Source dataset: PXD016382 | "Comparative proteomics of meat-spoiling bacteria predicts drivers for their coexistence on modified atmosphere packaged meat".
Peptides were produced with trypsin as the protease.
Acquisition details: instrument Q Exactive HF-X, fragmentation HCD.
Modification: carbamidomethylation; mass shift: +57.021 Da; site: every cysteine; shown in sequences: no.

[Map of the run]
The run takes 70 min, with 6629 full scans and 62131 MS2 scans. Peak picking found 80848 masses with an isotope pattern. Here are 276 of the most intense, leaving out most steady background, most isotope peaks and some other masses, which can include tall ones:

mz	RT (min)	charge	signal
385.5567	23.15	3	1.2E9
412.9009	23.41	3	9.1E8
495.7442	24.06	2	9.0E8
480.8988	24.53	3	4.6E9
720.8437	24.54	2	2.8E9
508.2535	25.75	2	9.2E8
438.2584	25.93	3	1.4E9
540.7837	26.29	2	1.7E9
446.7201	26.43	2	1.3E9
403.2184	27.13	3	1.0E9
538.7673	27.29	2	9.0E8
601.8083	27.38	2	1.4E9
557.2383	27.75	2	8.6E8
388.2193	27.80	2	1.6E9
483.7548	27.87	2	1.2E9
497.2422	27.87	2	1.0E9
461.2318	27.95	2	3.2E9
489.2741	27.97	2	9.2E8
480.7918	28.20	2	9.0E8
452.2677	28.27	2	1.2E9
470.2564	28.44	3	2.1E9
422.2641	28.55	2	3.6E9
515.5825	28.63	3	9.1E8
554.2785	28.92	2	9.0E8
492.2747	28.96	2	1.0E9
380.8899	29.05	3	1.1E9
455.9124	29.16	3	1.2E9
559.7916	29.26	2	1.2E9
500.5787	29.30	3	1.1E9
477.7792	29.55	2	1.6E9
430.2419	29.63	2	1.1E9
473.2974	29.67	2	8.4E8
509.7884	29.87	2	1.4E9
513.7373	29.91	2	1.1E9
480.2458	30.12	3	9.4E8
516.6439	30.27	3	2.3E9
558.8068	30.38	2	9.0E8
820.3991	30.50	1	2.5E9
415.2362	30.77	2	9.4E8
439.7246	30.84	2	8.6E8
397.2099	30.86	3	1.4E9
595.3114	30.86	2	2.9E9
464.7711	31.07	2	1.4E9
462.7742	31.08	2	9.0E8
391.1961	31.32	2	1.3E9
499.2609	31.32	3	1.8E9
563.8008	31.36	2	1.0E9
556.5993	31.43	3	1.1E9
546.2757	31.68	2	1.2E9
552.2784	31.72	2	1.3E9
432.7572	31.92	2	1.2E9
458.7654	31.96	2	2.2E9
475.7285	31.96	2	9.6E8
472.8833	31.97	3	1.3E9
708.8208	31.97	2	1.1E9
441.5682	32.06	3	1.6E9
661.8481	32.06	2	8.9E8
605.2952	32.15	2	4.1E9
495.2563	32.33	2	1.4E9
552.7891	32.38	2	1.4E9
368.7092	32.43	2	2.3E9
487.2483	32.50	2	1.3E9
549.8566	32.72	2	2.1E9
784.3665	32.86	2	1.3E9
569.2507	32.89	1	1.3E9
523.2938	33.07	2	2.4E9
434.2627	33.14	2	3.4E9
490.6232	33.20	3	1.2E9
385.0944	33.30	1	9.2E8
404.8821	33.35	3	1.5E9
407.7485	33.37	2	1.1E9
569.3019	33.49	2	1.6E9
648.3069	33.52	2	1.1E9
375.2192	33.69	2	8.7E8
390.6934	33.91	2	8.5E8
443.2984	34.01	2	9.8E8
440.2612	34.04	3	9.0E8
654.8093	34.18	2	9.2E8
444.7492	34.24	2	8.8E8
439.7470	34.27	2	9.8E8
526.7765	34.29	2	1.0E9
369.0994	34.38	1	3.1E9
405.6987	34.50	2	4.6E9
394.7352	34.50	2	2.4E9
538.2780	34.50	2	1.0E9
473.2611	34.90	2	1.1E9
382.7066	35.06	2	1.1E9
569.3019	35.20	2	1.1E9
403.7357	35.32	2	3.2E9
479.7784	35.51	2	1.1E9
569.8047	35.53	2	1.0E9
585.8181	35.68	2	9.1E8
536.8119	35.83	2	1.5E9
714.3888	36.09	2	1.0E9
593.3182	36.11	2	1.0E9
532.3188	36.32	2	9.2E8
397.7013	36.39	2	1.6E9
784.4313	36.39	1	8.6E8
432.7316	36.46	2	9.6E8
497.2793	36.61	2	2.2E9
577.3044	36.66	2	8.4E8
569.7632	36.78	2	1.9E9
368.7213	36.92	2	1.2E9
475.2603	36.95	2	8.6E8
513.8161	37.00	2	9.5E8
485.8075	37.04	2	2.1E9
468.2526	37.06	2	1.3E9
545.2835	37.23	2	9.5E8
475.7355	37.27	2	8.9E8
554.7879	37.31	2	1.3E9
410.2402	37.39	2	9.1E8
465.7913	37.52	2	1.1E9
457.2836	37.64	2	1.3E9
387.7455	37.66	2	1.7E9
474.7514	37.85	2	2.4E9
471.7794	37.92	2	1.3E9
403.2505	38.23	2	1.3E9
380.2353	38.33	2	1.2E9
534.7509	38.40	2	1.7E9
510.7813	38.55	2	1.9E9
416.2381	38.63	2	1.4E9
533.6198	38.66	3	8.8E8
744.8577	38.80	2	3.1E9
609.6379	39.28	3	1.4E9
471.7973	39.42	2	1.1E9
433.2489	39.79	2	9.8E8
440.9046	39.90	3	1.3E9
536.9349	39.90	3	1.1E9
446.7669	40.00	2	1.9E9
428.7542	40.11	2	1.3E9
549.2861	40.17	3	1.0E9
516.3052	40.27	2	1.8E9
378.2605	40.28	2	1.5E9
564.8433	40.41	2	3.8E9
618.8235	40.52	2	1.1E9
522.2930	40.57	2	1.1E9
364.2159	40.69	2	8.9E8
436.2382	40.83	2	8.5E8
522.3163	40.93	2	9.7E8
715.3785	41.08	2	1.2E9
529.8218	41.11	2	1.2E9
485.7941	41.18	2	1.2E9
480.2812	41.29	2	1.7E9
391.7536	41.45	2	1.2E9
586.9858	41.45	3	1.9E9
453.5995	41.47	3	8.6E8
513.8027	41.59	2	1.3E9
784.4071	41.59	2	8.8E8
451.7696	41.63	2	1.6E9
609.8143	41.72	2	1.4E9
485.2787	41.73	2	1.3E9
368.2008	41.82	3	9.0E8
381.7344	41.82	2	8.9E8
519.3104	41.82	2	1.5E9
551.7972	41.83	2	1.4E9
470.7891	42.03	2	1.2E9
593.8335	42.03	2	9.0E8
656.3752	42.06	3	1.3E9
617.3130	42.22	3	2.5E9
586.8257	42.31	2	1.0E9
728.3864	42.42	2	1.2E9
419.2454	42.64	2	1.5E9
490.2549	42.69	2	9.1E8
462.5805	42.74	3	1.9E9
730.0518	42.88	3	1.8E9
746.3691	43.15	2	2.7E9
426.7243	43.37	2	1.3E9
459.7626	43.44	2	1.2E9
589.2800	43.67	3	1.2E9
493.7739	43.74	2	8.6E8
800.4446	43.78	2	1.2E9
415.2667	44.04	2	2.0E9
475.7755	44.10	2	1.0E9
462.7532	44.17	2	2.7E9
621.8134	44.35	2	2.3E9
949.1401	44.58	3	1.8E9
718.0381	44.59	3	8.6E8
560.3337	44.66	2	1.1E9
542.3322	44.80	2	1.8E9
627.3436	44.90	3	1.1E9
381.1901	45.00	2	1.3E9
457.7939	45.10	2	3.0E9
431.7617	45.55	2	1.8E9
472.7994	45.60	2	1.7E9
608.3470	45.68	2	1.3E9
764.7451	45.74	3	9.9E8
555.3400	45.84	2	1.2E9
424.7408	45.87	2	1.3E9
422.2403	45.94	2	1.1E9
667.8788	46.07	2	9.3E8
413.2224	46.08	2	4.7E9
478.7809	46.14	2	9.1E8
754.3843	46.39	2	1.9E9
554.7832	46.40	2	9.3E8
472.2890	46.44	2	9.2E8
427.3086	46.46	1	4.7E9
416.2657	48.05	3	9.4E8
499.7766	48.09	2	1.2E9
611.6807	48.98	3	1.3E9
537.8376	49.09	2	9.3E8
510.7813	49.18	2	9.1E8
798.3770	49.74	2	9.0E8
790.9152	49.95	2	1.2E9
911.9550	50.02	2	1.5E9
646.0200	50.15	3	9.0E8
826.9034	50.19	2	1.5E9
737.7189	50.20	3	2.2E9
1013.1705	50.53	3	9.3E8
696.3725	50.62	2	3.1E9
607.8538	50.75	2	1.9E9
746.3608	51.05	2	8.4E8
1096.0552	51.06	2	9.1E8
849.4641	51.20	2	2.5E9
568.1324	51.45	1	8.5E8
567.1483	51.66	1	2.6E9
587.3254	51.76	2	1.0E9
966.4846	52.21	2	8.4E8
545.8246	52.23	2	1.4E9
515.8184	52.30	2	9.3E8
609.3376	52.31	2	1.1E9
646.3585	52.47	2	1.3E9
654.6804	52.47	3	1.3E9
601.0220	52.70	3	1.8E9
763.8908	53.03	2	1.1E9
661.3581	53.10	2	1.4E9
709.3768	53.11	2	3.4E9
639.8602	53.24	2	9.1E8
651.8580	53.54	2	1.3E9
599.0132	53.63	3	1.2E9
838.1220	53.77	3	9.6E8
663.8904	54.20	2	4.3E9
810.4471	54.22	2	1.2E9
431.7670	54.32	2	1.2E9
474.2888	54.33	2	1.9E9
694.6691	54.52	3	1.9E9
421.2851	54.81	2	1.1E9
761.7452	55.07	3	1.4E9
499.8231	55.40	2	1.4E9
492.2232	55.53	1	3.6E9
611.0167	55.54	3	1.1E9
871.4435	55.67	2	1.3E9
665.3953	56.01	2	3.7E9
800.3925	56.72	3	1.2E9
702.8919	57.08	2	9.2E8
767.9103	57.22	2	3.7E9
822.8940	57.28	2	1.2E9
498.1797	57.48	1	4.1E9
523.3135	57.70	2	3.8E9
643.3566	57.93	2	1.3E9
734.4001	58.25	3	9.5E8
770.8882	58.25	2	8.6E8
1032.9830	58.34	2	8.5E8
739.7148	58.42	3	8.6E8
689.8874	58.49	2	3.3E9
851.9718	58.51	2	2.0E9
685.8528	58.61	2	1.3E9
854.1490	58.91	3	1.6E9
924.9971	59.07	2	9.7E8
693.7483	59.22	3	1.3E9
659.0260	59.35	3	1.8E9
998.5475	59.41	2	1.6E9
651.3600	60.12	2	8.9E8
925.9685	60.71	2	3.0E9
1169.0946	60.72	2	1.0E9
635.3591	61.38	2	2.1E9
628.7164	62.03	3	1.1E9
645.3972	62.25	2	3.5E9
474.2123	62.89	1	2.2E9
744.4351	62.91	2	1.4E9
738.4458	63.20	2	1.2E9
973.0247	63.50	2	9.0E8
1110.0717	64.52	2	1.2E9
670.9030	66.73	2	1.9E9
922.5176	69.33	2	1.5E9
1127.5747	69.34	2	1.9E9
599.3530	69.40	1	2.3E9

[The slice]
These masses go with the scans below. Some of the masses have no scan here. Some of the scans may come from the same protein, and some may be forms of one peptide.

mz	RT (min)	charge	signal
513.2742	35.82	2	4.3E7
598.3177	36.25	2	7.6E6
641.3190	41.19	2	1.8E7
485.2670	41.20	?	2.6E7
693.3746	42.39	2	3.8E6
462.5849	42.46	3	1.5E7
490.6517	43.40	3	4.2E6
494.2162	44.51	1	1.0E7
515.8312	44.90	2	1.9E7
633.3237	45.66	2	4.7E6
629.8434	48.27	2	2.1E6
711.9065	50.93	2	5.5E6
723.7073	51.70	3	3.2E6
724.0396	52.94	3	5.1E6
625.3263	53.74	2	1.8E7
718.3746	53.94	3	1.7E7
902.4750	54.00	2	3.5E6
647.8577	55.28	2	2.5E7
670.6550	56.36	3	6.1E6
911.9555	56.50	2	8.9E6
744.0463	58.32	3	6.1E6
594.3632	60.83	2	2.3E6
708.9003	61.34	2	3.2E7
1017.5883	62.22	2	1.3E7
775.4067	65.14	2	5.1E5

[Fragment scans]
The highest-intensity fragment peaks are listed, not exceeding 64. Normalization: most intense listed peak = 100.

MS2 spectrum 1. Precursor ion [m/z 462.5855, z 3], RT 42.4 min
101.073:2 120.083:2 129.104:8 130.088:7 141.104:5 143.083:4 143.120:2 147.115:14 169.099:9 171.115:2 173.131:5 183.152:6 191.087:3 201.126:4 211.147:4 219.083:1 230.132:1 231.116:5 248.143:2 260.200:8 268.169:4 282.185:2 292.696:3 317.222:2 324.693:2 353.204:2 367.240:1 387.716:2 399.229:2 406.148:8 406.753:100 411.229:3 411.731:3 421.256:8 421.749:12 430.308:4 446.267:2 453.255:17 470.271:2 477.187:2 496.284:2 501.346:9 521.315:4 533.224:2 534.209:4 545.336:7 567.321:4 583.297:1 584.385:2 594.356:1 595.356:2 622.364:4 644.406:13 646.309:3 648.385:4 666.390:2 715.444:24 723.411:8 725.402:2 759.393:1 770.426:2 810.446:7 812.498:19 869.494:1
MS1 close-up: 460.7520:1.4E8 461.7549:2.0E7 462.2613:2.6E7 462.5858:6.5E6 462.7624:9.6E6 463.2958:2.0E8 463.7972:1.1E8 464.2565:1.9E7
Fragment annotation:
  147.115 y1 +K
  770.426 y7
  869.494 y8 +V
  219.083 b2 +SM
  129.104 y1-H2O
  130.088 y1-NH3
  191.087 a2
Matches: {"SMQGIVSQTIGHK": "fairly confident, 90%"}

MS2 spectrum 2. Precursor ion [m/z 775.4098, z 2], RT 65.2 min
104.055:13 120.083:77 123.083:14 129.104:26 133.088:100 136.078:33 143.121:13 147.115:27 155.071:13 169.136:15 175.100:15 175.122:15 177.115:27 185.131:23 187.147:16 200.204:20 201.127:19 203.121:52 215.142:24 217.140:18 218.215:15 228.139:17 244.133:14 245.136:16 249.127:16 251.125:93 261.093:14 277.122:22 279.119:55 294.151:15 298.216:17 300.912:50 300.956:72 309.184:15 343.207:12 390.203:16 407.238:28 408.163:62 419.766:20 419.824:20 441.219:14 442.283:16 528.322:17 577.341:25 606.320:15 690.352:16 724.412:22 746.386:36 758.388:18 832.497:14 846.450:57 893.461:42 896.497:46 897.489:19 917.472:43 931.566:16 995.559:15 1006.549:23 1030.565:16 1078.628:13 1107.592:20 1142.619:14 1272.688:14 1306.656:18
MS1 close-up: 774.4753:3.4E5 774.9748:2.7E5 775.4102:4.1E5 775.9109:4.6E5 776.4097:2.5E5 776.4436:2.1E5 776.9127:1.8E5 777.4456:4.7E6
Fragment annotation:
  147.115 y1 +K
  294.151 y2 +M(+15.99)
  407.238 y3 +L
  577.341 y5 +GI
  724.412 y6 +F
  896.497 y8 +TA
  995.559 y9 +V
  279.119 b2 +FM
  408.163 b3 +E
  129.104 y1-H2O
  277.122 y2-NH3
  390.203 y3-NH3
  832.497 y8-CH4SO
  931.566 y9-CH4SO
  251.125 a2
  104.055 immonium M
  120.083 immonium F
Matches: {"FMEFVTAFGILM(+15.99)K": "fairly confident, 90%"}

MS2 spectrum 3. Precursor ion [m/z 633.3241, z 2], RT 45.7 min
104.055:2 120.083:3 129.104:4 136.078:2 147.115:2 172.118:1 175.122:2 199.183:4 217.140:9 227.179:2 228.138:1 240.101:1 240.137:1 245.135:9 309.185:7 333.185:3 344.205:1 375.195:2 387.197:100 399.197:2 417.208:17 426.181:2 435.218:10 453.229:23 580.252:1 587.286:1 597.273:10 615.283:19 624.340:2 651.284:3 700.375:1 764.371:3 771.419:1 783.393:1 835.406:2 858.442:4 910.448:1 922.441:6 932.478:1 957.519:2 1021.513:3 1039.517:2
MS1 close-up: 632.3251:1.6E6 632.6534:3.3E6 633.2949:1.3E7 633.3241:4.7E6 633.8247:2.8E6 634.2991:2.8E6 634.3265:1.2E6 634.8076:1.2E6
Fragment annotation:
  175.122 y1 +R
  580.252 y4 +EM(+15.99)E
  651.284 y5 +A
  764.371 y6 +L
  835.406 y7 +A
  922.441 y8 +S
  1021.513 y9 +V
  245.135 b2 +ML
  344.205 b3 +V
  587.286 y5-CH4SO
  700.375 y6-CH4SO
  858.442 y8-CH4SO
  957.519 y9-CH4SO
  217.140 a2
  104.055 immonium M
Matches: {"MLVSALAEM(+15.99)ER": "fairly confident, 90%"}

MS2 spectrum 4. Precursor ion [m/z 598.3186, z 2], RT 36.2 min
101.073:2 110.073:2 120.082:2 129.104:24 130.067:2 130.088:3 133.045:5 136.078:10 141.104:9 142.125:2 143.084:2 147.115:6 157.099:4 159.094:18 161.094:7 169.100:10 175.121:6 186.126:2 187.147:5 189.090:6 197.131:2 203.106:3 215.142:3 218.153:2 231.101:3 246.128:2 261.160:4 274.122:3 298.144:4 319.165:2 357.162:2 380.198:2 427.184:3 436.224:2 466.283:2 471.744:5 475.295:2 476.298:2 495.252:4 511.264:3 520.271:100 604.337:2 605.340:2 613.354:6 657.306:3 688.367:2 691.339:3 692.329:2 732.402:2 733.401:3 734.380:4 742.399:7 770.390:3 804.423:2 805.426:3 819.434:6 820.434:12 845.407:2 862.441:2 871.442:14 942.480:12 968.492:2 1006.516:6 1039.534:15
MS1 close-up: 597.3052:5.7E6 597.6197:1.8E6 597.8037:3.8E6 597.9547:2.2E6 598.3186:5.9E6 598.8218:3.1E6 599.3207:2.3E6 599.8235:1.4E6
Fragment annotation:
  175.121 y1 +R
  466.283 y3 +YK
  613.354 y4 +F
  742.399 y5 +E
  871.442 y6 +E
  436.224 y6^2
  942.480 y7 +A
  471.744 y7^2
  1039.534 y8 +P
  520.271 y8^2
  157.099 b2 +GV
  511.264 y8-H2O^2
  129.104 a2
  141.104 internal PA-CO
  169.100 internal PA
  197.131 internal VP
  298.144 internal PAE
  120.082 immonium F
  136.078 immonium Y
Matches: {"GVPAEEFYKR": "confident, 99%"}
Apparently also in the isolation window: TSWSQETLNK, charge 2, m/z 597.30; its peaks: y1 147.115, b2 189.090, y2 261.160, y4 475.295, y5 604.337, y6 732.402, y7 819.434

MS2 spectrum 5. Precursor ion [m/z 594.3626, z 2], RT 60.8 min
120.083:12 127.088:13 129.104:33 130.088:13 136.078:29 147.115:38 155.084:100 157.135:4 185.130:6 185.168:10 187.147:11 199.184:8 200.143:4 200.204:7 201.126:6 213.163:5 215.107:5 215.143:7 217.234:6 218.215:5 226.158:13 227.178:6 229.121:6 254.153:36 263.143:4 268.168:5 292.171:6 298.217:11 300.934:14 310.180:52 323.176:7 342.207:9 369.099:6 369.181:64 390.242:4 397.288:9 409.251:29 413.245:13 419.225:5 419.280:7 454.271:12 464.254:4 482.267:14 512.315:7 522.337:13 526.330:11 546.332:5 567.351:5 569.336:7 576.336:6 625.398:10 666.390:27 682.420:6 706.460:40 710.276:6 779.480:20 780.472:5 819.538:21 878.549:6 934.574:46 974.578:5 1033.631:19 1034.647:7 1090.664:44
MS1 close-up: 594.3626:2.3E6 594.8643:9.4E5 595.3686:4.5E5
Fragment annotation:
  147.115 y1 +K
  310.180 y2 +Y
  409.251 y3 +V
  522.337 y4 +I
  706.460 y6 +LA
  819.538 y7 +I
  934.574 y8 +D
  1090.664 y10 +GV
  155.084 b2 +PG
  254.153 b3 +V
  369.181 b4 +D
  482.267 b5 +I
  666.390 b7 +LA
  779.480 b8 +I
  878.549 b9 +V
  129.104 y1-H2O
  130.088 y1-NH3
  292.171 y2-H2O
  464.254 b5-H2O
  127.088 a2
  226.158 a3
  454.271 a5
  157.135 internal LA-CO
  185.130 internal LA
  185.168 internal IV-CO
  199.184 internal IL-CO
  201.126 internal DI-CO
  213.163 internal IV
  215.107 internal VD
  227.178 internal IL
  229.121 internal DI
  263.143 internal VY
  298.217 internal ILA
  342.207 internal DIL
  397.288 internal LAIV
  413.245 internal DILA
  136.078 immonium Y
Matches: {"PGVDILAIVYK": "confident, 99%"}

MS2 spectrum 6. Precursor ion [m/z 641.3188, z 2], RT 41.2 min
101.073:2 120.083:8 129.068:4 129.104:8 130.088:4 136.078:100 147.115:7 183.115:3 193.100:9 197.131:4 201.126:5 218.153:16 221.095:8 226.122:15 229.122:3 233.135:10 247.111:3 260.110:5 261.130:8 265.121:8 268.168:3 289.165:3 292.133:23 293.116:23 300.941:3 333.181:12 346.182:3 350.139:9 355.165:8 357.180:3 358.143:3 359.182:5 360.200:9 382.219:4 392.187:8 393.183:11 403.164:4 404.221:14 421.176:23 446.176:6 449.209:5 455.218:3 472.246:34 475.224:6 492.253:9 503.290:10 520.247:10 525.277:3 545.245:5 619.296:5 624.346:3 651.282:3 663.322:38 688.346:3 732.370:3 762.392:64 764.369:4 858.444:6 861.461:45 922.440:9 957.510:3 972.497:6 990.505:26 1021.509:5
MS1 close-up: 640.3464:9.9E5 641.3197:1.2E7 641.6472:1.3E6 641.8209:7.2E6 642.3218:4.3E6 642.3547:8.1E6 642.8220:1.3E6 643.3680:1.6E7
Compared with scan 3, this peptide measures about 15.99 Da heavier. Shared peaks include that scan's y5, y6, y8 and y9. Moved by the same mass: scan 3's b2 to 261.130, b3 to 360.200.
Fragment annotation:
  651.282 y5
  764.369 y6 +L
  922.440 y8 +SA
  1021.509 y9 +V
  261.130 b2 +M(+15.99)L
  360.200 b3 +V
  858.444 y8-CH4SO
  957.510 y9-CH4SO
  197.131 b2-CH4SO
  233.135 a2
Matches: {"M(+15.99)LVSALAEM(+15.99)ER": "fairly confident, 90%"}

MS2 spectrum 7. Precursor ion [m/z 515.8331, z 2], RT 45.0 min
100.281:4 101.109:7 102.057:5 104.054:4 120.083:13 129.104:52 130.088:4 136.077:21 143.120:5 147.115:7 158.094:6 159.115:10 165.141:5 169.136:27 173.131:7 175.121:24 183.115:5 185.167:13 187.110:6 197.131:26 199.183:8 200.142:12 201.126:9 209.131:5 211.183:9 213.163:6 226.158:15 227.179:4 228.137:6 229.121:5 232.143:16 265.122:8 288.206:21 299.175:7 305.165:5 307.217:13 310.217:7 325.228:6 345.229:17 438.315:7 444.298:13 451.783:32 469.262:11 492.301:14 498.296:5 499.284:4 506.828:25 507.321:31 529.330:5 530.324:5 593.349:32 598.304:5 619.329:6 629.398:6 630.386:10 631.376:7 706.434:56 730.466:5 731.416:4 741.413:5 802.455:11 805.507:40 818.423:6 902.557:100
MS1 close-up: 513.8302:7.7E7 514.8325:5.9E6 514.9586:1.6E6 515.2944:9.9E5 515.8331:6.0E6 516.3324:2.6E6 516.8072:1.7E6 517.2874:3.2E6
Fragment annotation:
  175.121 y1 +R
  492.301 y4 +GIF
  593.349 y5 +T
  706.434 y6 +L
  805.507 y7 +V
  902.557 y8 +P
  451.783 y8^2
  226.158 b2 +KP
  325.228 b3 +V
  438.315 b4 +L
  158.094 y1-NH3
  305.165 y2-NH3
  209.131 b2-NH3
  307.217 b3-H2O
  101.109 a1
  506.828 p-H2O^2
  507.321 p-NH3^2
  169.136 internal PV-CO
  185.167 internal VL-CO
  197.131 internal PV
  213.163 internal VL
  310.217 internal PVL
  120.083 immonium F
Matches: {"KPVLTGIFR": "confident, 99%"}

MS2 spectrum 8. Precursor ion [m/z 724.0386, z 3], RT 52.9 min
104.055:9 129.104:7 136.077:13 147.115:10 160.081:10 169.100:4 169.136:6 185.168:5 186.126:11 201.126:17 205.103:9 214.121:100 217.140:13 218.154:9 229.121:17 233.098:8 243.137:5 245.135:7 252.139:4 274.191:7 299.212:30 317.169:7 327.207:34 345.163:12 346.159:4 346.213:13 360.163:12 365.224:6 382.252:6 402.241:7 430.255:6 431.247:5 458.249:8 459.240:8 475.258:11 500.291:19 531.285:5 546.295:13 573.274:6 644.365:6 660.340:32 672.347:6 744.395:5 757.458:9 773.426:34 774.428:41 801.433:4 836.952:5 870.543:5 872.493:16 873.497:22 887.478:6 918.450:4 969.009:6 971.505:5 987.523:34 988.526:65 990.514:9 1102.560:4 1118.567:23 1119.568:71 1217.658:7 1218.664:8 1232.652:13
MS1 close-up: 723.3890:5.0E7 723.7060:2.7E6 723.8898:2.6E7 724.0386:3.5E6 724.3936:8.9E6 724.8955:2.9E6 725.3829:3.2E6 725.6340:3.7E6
Fragment annotation: none made
Matches: none found

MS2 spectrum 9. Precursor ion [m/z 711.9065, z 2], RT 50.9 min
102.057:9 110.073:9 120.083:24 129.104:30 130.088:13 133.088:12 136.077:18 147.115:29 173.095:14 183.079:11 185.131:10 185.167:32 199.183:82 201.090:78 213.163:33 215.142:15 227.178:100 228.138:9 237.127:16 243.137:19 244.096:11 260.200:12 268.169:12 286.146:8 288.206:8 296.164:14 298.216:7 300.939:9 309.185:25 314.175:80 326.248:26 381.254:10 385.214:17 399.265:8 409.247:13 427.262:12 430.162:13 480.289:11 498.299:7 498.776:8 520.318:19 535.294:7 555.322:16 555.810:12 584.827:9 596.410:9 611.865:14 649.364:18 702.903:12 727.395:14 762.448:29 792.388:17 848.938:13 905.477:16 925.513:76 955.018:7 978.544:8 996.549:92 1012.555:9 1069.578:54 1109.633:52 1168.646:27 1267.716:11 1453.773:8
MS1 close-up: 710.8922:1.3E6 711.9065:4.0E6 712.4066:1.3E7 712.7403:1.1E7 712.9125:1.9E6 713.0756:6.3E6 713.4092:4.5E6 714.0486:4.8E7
Fragment annotation:
  147.115 y1 +K
  520.318 y5
  649.364 y6 +E
  762.448 y7 +L
  925.513 y8 +Y
  996.549 y9 +A
  498.776 y9^2
  1109.633 y10 +I
  555.322 y10^2
  611.865 y11^2 +I
  201.090 b2 +EA
  314.175 b3 +I
  427.262 b4 +I
  498.299 b5 +A
  129.104 y1-H2O
  130.088 y1-NH3
  978.544 y9-H2O
  183.079 b2-H2O
  296.164 b3-H2O
  409.247 b4-H2O
  480.289 b5-H2O
  102.057 a1
  173.095 a2
  399.265 a4
  702.903 p-H2O^2
  185.131 internal AI
  199.183 internal II-CO
  215.142 internal LE-CO
  227.178 internal II
  243.137 internal LE
  298.216 internal AII
  136.077 immonium Y
Matches: {"EAIIAYLEGSTKK": "confident, 99%"}

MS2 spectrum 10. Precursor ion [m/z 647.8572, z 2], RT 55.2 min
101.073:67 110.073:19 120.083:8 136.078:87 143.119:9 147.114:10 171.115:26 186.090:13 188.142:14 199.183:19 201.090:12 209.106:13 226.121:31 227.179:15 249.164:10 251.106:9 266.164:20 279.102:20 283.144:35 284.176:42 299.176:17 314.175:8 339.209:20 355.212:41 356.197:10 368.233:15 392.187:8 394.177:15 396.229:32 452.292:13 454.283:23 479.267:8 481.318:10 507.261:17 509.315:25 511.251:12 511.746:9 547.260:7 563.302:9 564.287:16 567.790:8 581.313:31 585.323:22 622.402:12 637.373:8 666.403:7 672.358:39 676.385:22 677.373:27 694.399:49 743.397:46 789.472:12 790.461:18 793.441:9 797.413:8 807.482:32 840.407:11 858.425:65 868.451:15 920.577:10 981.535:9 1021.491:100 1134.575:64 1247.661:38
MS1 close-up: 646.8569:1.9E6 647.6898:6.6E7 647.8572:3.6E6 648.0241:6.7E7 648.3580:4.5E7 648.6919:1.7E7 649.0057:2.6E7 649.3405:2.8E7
Compared with scan 9, the neutral mass is about 128.10 Da lighter. The peaks in common include that scan's b2, b3 and y1. Shifted by that mass: scan 9's y8 to 797.413 (y7 here), y9 to 868.451 (y8 here), y10 to 981.535 (y9 here).
Fragment annotation:
  147.114 y1 +K
  797.413 y7
  868.451 y8 +A
  981.535 y9 +I
  201.090 b2 +EA
  314.175 b3 +I
  136.078 immonium Y
Matches: {"EAIIAYLEGSTK": "fairly confident, 90%"}
Apparently also in the isolation window: LGQGPQIIIYDASMVAHK, charge 3, m/z 647.69; its peaks: b2 171.115, y2 284.176, b3 299.176, y3 355.212, b4 356.197, y4 454.283, b6 581.313, y5 585.323, y6 672.358, b7 694.399, y7 743.397, b8 807.482, y8 858.425, y9 1021.491, y10 1134.575, y11 1247.661

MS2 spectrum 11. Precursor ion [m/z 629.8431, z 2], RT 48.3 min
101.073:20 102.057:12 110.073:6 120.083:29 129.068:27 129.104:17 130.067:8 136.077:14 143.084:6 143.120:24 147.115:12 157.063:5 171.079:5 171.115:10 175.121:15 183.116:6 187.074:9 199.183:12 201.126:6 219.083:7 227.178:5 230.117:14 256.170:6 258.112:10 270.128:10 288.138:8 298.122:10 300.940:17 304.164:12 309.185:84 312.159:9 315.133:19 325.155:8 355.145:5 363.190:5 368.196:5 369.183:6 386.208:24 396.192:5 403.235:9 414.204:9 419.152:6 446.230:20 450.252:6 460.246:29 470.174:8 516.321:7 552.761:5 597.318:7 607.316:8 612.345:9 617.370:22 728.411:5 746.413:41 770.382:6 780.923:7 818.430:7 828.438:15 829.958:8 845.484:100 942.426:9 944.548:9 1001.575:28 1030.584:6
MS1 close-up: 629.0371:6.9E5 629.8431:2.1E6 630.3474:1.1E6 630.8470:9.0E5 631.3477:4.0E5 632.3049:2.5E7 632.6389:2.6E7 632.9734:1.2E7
Fragment annotation:
  175.121 y1 +R
  304.164 y2 +E
  403.235 y3 +V
  516.321 y4 +I
  617.370 y5 +T
  746.413 y6 +E
  845.484 y7 +V
  944.548 y8 +V
  1001.575 y9 +G
  129.068 b2 +GA
  258.112 b3 +E
  315.133 b4 +G
  414.204 b5 +V
  386.208 y3-NH3
  396.192 b5-H2O
  101.073 a2
  230.117 a3
  187.074 internal EG
  256.170 internal GVV
  102.057 immonium E
Matches: {"GAEGVVETIVER": "confident, 99%"}

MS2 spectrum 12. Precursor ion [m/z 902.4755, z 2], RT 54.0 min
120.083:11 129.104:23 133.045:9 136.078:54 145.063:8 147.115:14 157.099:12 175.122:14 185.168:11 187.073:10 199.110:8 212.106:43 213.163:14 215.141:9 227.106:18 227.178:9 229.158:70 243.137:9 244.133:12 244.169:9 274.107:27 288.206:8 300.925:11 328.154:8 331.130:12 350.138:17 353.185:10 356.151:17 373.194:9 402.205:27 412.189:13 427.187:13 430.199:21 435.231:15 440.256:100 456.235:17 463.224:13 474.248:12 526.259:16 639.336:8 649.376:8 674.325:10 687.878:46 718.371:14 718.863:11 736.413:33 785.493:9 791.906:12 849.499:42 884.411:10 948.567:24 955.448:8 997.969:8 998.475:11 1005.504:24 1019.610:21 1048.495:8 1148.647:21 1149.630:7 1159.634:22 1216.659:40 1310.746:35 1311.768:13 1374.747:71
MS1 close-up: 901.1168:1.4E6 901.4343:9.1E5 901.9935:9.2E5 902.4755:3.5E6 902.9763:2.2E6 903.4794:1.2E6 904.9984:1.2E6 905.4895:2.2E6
Fragment annotation:
  175.122 y1 +R
  288.206 y2 +L
  649.376 y5 +TM(+15.99)L
  736.413 y6 +S
  849.499 y7 +I
  948.567 y8 +V
  1019.610 y9 +A
  1148.647 y10 +E
  1374.747 y12 +PE
  687.878 y12^2
  157.099 b2 +GV
  244.133 b3 +S
  430.199 b5 +GE
  955.448 b10
  1310.746 y12-CH4SO
  412.189 b5-H2O
  129.104 a2
  402.205 a5
  274.107 internal SGE
  356.151 internal EPE
  427.187 internal PEEA
  526.259 internal PEEAV
Matches: {"GVSGEPEEAVISTM(+15.99)LLR": "confident, 99%"}

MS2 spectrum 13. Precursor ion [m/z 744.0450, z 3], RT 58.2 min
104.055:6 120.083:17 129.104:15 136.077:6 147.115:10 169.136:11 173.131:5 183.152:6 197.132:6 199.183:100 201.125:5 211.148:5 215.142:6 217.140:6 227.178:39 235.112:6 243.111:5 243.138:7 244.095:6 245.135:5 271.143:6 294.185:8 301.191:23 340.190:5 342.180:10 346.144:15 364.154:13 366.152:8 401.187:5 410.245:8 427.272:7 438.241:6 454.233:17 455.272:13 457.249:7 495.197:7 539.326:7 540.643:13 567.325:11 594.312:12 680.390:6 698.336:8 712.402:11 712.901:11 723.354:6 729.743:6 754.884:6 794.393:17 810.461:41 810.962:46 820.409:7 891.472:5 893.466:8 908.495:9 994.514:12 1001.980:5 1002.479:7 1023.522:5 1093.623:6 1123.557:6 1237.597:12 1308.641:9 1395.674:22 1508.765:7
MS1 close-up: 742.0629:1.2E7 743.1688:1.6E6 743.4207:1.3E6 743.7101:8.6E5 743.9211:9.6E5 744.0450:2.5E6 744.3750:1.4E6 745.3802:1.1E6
Fragment annotation:
  147.115 y1 +K
  294.185 y2 +F
  457.249 y3 +Y
  594.312 y4 +H
  723.354 y5 +E
  794.393 y6 +A
  893.466 y7 +V
  994.514 y8 +T
  1123.557 y9 +E
  1237.597 y10 +N
  1308.641 y11 +A
  1395.674 y12 +S
  698.336 y12^2
  1508.765 y13 +L
  754.884 y13^2
  820.409 y14^2 +M
  1001.980 y17^2 +ESF
  227.178 b2 +LI
  129.104 y1-H2O
  199.183 a2
  173.131 internal LS-CO
  201.125 internal LS
  215.142 internal IE-CO
  217.140 internal ML-CO
  235.112 internal SF
  243.138 internal IE
  244.095 internal NE
  245.135 internal ML
  346.144 internal ESF-H2O
  364.154 internal ESF
  366.152 internal SFM
  495.197 internal ESFM
  104.055 immonium M
  120.083 immonium F
  136.077 immonium Y
  1002.479 y17^2 isotope
Matches: {"LIESFMLSANETVAEHYFK as its M+1 isotope": "confident, 99%"}

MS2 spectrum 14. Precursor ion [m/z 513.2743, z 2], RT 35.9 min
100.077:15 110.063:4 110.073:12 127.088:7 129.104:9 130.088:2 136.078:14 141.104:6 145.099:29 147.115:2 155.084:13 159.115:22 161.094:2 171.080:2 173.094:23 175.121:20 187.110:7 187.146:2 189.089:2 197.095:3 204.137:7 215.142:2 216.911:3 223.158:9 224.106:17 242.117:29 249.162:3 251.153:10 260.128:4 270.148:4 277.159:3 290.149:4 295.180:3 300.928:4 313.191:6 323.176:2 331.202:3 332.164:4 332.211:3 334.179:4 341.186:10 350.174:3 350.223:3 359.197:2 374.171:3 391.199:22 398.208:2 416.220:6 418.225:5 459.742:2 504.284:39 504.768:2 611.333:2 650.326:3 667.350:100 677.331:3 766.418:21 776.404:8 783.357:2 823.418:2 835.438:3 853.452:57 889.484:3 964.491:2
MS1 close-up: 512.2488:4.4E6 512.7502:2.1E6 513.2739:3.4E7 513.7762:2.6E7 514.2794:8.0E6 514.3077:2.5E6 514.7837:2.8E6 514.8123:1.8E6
Fragment annotation:
  175.121 y1 +R
  290.149 y2 +D
  391.199 y3 +T
  504.284 y4 +L
  667.350 y5 +Y
  334.179 y5^2
  766.418 y6 +V
  853.452 y7 +S
  173.094 b2 +AT
  260.128 b3 +S
  359.197 b4 +V
  374.171 y3-NH3
  650.326 y5-NH3
  835.438 y7-H2O
  418.225 y7-H2O^2
  155.084 b2-H2O
  242.117 b3-H2O
  341.186 b4-H2O
  145.099 a2
  331.202 a4
  159.115 internal SV-CO
  161.094 internal TS-CO
  171.080 internal TS-H2O
  187.110 internal SV
  187.146 internal LT-CO
  189.089 internal TS
  215.142 internal LT
  249.162 internal YL-CO
  277.159 internal YL
  332.164 internal SVY-H2O
  350.174 internal SVY
  136.078 immonium Y
Matches: {"ATSVYLTDR": "confident, 99%"}

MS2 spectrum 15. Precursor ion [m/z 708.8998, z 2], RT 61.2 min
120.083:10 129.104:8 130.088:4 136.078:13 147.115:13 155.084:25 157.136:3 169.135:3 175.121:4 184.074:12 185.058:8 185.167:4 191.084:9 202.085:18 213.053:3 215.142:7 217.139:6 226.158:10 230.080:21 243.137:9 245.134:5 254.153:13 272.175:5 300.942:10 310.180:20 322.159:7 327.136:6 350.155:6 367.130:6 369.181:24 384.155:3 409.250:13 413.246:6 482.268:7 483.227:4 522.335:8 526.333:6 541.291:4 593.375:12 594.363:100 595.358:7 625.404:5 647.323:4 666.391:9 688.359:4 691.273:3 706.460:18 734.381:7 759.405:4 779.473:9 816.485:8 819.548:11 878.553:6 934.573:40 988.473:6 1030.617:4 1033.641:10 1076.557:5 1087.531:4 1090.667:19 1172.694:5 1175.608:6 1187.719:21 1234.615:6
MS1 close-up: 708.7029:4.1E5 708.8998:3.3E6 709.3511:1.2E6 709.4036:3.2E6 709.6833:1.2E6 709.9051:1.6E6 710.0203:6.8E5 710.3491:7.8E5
Against scan 5, the neutral mass is about 229.07 Da heavier. Shared peaks include scan 5's y1, y2, y3, y4, y6, y7, y8 and y10. Shifted by that mass: that scan's b2 to 384.155 (b4 here), b3 to 483.227 (b5 here).
Fragment annotation:
  147.115 y1 +K
  310.180 y2 +Y
  409.250 y3 +V
  522.335 y4 +I
  593.375 y5 +A
  706.460 y6 +L
  819.548 y7 +I
  934.573 y8 +D
  1033.641 y9 +V
  1090.667 y10 +G
  1187.719 y11 +P
  594.363 y11^2
  230.080 b2 +ND
  327.136 b3 +P
  384.155 b4 +G
  483.227 b5 +V
  129.104 y1-H2O
  130.088 y1-NH3
  213.053 b2-NH3
  367.130 b4-NH3
  202.085 a2
  155.084 internal PG
  254.153 internal PGV
  369.181 internal DPGV
  413.246 internal DILA
  482.268 internal PGVDI
  136.078 immonium Y
Matches: {"NDPGVDILAIVYK": "confident, 99%"}
Apparently also in the isolation window: YWASLGDVFVNDAFGTAHR, charge 3, m/z 709.35; its peaks: y1 175.121, b2 350.155, y5 541.291, y6 688.359, y7 759.405, y9 988.473, y11 1234.615

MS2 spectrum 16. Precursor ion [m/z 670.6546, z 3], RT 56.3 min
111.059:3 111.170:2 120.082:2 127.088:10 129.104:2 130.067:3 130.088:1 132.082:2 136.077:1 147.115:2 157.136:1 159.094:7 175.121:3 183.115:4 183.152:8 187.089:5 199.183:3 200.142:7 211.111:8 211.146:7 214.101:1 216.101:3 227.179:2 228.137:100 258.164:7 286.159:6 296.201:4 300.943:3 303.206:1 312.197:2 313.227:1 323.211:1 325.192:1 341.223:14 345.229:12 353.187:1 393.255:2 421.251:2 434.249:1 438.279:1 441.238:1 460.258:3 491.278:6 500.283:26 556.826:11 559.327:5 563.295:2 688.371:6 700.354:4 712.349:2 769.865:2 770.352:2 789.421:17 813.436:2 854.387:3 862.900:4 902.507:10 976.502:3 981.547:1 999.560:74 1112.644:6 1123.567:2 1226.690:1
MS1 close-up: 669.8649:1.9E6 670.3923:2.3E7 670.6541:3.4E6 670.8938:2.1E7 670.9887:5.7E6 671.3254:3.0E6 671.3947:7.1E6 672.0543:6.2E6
Fragment annotation:
  147.115 y1 +K
  303.206 y3 +GV
  434.249 y4 +M
  563.295 y5 +E
  700.354 y6 +H
  813.436 y7 +I
  976.502 y8 +Y
  1123.567 y9 +F
  712.349 y12^2 +GNE
  769.865 y13^2 +D
  862.900 y14^2 +W
  286.159 b2 +VW
  129.104 y1-H2O
  130.088 y1-NH3
  854.387 y14-NH3^2
  258.164 a2
  120.082 immonium F
  136.077 immonium Y
  159.094 immonium W
Matches: {"VWWDGNEFYIHEMGVK": "fairly confident, 90%"}
Apparently also in the isolation window: LNLPLTEVDGLR, charge 2, m/z 670.39; its peaks: y1 175.121, b2 228.137, b3 341.223, y3 345.229, b4 438.279, y4 460.258, y5 559.327, y6 688.371, y7 789.421, y8 902.507, y9 999.560, y10 1112.644, y11 1226.690

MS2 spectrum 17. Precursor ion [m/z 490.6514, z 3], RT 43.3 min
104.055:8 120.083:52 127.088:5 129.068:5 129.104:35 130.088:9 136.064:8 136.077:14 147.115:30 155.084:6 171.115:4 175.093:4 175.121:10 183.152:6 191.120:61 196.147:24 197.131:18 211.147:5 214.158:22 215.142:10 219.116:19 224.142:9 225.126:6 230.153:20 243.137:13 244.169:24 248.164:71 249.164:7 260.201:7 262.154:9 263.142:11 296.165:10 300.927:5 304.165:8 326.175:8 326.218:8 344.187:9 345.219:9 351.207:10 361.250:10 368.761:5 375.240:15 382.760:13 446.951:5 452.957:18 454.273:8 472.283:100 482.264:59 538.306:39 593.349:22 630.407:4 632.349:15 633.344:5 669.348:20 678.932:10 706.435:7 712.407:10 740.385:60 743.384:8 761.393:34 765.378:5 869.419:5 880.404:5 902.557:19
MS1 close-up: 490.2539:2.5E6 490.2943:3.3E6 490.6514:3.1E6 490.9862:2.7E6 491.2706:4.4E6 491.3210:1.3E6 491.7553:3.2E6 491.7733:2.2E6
Compared with scan 7, the neutral mass is about 439.28 Da heavier. Shared peaks include scan 7's y1, y5, y6 and y8.
Fragment annotation:
  175.121 y1 +R
  593.349 y5
  706.435 y6 +L
  902.557 y8 +PV
  630.407 y11^2 +TKK
  678.932 y12^2 +P
  452.957 y12^3
  211.147 b2 +LP
  382.760 b7^2
  183.152 a2
  120.083 immonium F
Matches: {"LPTKKPVLTGIFR": "fairly confident, 90%"}
Apparently also in the isolation window: QIAMYLSR, charge 2, m/z 491.27; its peaks: y2 262.154, y3 375.240, y4 538.306, y5 669.348, y6 740.385

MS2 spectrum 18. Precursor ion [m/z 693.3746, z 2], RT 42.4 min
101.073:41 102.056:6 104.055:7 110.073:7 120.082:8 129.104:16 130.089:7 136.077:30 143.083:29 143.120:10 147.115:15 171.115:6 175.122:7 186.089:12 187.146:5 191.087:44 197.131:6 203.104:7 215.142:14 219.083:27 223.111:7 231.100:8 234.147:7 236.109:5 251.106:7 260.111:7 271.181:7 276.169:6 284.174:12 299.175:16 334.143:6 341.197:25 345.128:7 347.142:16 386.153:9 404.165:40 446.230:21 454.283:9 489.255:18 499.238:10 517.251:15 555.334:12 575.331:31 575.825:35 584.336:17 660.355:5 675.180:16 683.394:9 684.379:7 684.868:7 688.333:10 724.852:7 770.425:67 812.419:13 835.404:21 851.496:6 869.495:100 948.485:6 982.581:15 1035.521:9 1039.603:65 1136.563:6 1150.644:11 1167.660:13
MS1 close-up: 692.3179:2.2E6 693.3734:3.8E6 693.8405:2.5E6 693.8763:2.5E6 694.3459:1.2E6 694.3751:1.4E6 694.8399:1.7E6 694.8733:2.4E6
The same neutral mass as scan 1, in a different charge state and at about the same time. Recurring here: that scan's b2, y1, y7 and y8.
Fragment annotation:
  147.115 y1 +K
  284.174 y2 +H
  341.197 y3 +G
  454.283 y4 +I
  555.334 y5 +T
  683.394 y6 +Q
  770.425 y7 +S
  869.495 y8 +V
  982.581 y9 +I
  1039.603 y10 +G
  1167.660 y11 +Q
  584.336 y11^2
  219.083 b2 +SM
  347.142 b3 +Q
  404.165 b4 +G
  517.251 b5 +I
  129.104 y1-H2O
  130.089 y1-NH3
  1150.644 y11-NH3
  575.331 y11-H2O^2
  575.825 y11-NH3^2
  386.153 b4-H2O
  499.238 b5-H2O
  191.087 a2
  489.255 a5
  143.120 internal GI-CO
  171.115 internal GI
  186.089 internal QG
  187.146 internal TI-CO
  197.131 internal TI-H2O
  215.142 internal TI
  260.111 internal MQ
  299.175 internal QGI
  101.073 immonium Q
  104.055 immonium M
  110.073 immonium H
Matches: {"SMQGIVSQTIGHK": "confident, 99%"}
Apparently also in the isolation window: YSTSLFNQPDSK, charge 2, m/z 693.84; its peaks: y2 234.147, b2 251.106, y4 446.230, y6 688.333, y7 835.404, y8 948.485, y9 1035.521

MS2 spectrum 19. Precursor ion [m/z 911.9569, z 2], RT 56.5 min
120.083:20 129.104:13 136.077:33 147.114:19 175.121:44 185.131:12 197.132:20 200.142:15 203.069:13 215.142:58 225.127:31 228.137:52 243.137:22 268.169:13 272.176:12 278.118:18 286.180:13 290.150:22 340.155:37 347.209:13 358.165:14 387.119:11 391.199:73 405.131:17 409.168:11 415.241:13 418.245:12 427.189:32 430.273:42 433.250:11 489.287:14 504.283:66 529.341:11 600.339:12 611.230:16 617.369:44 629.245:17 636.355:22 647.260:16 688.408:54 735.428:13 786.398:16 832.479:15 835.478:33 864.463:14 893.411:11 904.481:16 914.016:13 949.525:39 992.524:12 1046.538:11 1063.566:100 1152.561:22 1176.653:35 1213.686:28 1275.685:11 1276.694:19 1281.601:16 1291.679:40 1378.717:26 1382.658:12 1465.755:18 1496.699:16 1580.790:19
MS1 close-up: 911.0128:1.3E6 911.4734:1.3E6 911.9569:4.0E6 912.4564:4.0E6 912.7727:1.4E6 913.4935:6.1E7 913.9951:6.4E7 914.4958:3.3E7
Fragment annotation:
  175.121 y1 +R
  290.150 y2 +D
  391.199 y3 +T
  504.283 y4 +L
  617.369 y5 +L
  688.408 y6 +A
  835.478 y7 +F
  949.525 y8 +N
  1063.566 y9 +N
  1176.653 y10 +I
  1291.679 y11 +D
  1378.717 y12 +S
  1465.755 y13 +S
  243.137 b2 +EL
  358.165 b3 +D
  647.260 b6 +SSD
  600.339 y5-NH3
  1046.538 y9-NH3
  225.127 b2-H2O
  340.155 b3-H2O
  427.189 b4-H2O
  629.245 b6-H2O
  215.142 a2
  185.131 internal AL
  200.142 internal IN-CO
  203.069 internal DS
  228.137 internal IN
  405.131 internal DSSD
  120.083 immonium F
Matches: {"ELDSSDINNFALLTDR": "confident, 99%"}

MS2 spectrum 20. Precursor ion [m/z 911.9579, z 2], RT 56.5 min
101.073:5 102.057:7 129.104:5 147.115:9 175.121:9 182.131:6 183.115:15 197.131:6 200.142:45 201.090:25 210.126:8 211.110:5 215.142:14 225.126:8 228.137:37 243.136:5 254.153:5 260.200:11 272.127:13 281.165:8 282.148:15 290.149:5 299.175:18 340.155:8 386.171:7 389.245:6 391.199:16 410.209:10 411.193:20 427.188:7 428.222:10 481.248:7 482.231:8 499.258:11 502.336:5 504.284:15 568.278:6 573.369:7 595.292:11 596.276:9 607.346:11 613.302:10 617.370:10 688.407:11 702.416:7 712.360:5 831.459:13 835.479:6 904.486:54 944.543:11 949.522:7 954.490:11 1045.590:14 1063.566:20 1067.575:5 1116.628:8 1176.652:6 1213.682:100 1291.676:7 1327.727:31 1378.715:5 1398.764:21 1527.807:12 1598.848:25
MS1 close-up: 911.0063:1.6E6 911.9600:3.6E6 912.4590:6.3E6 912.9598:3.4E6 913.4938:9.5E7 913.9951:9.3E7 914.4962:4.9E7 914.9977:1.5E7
The same precursor as scan 19 and at about the same time. The peaks in common include scan 19's y5, y6, y7, y8, y9, y10, y11 and y12.
Fragment annotation:
  175.121 y1 +R
  290.149 y2 +D
  391.199 y3 +T
  504.284 y4 +L
  617.370 y5 +L
  688.407 y6 +A
  835.479 y7 +F
  949.522 y8 +N
  1063.566 y9 +N
  1176.652 y10 +I
  1291.676 y11 +D
  1378.715 y12 +S
  243.136 b2 +EL
  225.126 b2-H2O
  340.155 b3-H2O
  427.188 b4-H2O
  102.057 a1
  215.142 a2
Matches: {"ELDSSDINNFALLTDR": "confident, 99%"}

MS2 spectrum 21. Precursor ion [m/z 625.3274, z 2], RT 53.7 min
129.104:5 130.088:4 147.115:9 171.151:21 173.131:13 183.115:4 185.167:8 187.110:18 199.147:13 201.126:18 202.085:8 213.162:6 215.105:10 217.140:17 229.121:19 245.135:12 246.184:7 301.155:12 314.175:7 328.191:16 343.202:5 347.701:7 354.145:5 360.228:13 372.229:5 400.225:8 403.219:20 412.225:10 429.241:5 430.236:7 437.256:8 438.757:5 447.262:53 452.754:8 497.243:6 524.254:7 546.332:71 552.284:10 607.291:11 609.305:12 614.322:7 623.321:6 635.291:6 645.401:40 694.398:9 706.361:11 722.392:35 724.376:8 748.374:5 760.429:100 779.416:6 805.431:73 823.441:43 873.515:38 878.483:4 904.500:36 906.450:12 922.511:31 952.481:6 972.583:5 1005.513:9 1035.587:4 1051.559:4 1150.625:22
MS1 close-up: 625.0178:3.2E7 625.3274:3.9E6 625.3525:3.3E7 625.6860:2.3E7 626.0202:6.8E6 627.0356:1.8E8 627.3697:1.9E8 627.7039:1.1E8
Compared with scan 3, this peptide measures about 15.99 Da lighter. Shared peaks include scan 3's b2. Shifted by that mass: that scan's y5 to 635.291, y6 to 748.374, y8 to 906.450, y9 to 1005.513.
Fragment annotation:
  635.291 y5
  748.374 y6 +L
  906.450 y8 +SA
  1005.513 y9 +V
  245.135 b2 +ML
  217.140 a2
Matches: {"MLVSALAEMER": "fairly confident, 90%"}

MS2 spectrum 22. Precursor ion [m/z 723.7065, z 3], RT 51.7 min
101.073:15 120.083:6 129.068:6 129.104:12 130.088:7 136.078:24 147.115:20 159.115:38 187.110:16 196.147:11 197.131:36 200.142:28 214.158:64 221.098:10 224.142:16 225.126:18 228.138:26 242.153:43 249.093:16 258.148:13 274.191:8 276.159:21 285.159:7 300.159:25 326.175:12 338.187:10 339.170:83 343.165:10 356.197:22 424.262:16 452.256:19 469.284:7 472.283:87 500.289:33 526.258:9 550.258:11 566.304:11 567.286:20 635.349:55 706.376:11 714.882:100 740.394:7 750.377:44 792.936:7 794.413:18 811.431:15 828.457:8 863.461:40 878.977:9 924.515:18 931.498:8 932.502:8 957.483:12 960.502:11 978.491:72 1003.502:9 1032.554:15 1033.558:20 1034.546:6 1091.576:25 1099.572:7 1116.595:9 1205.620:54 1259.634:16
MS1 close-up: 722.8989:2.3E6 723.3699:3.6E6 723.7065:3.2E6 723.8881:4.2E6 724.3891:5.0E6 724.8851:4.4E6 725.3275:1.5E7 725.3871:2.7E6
Fragment annotation:
  274.191 y2 +VR
  500.289 y4 +PE
  1003.502 y8
  1116.595 y9 +L
  792.936 y13^2
  828.457 y14^2 +A
  878.977 y15^2 +T
  960.502 y16^2 +Y
  249.093 b2 +M(+15.99)T
  1099.572 y9-NH3
  221.098 a2
  101.073 immonium Q
  136.078 immonium Y
Matches: {"M(+15.99)TYTAINQILMEKDPEVR as its M+1 isotope": "fairly confident, 85%"}

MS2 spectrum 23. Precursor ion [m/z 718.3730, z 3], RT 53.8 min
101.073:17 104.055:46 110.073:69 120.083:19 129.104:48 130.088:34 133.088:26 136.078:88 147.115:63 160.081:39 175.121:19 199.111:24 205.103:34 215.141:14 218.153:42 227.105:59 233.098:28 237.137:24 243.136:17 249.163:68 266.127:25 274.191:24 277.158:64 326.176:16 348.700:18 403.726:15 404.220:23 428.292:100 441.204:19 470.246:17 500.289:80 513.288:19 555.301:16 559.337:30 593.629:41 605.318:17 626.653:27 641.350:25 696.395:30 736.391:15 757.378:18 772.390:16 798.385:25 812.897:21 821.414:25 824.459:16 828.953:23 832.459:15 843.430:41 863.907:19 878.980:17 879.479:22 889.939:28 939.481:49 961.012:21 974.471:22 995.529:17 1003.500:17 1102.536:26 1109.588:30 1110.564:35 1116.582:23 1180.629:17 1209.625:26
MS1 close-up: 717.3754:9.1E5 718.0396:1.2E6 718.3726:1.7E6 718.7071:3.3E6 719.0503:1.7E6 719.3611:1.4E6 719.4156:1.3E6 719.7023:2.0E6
Fragment annotation:
  175.121 y1 +R
  274.191 y2 +V
  500.289 y4 +PE
  1003.500 y8
  1116.582 y9 +L
  736.391 y12^2 +NQI
  878.980 y15^2 +TAI
  233.098 b2 +MT
  205.103 a2
  101.073 immonium Q
  104.055 immonium M
  136.078 immonium Y
  879.479 y15^2 isotope
Matches: {"MTYTAINQILMEKDPEVR as its M+1 isotope": "fairly confident, 85%"}

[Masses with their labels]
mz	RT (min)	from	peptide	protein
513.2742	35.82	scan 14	ATSVYLTDR	rnr
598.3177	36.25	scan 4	GVPAEEFYKR	GNAT family N-acetyltransferase (A0AAW9JR99)
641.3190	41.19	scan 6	M(+15.99)LVSALAEM(+15.99)ER	rnr
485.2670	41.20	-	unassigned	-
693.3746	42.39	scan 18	SMQGIVSQTIGHK	rnr
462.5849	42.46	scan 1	SMQGIVSQTIGHK	rnr
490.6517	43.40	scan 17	LPTKKPVLTGIFR	rnr
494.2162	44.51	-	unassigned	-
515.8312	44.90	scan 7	KPVLTGIFR	rnr
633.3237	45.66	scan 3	MLVSALAEM(+15.99)ER	rnr
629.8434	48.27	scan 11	GAEGVVETIVER	rnr
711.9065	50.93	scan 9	EAIIAYLEGSTKK	rnr
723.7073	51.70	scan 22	M(+15.99)TYTAINQILMEKDPEVR as its M+1 isotope	rnr
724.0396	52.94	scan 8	unassigned	-
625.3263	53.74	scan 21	MLVSALAEMER	rnr
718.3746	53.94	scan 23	MTYTAINQILMEKDPEVR as its M+1 isotope	rnr
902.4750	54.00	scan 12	GVSGEPEEAVISTM(+15.99)LLR	rnr
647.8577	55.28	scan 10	EAIIAYLEGSTK	rnr
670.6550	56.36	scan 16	VWWDGNEFYIHEMGVK	GNAT family N-acetyltransferase (A0AAW9JR99)
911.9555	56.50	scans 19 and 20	ELDSSDINNFALLTDR	GNAT family N-acetyltransferase (A0AAW9JR99)
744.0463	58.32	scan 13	LIESFMLSANETVAEHYFK as its M+1 isotope	rnr
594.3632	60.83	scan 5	PGVDILAIVYK	rnr
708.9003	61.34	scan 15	NDPGVDILAIVYK	rnr
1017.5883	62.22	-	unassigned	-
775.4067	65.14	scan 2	FMEFVTAFGILM(+15.99)K	rnr

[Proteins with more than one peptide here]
- Scans 1, 2, 3, 5, 6, 7, 9, 10, 11, 12, 13, 14, 15, 17, 18, 21, 22 and 23: 14 peptides of Ribonuclease R (rnr, A0AAW9JXW4). These scans cover residues 9-21, 42-52, 66-78, 127-138, 206-231, 321-329, 382-399, 460-478, 499-511 and 528-544 of its 807 residues.
- Scans 4, 16, 19 and 20: 3 peptides of GNAT family N-acetyltransferase (RAK27_00245, A0AAW9JR99). These scans cover residues 70-85 and 104-129 of its 145 residues.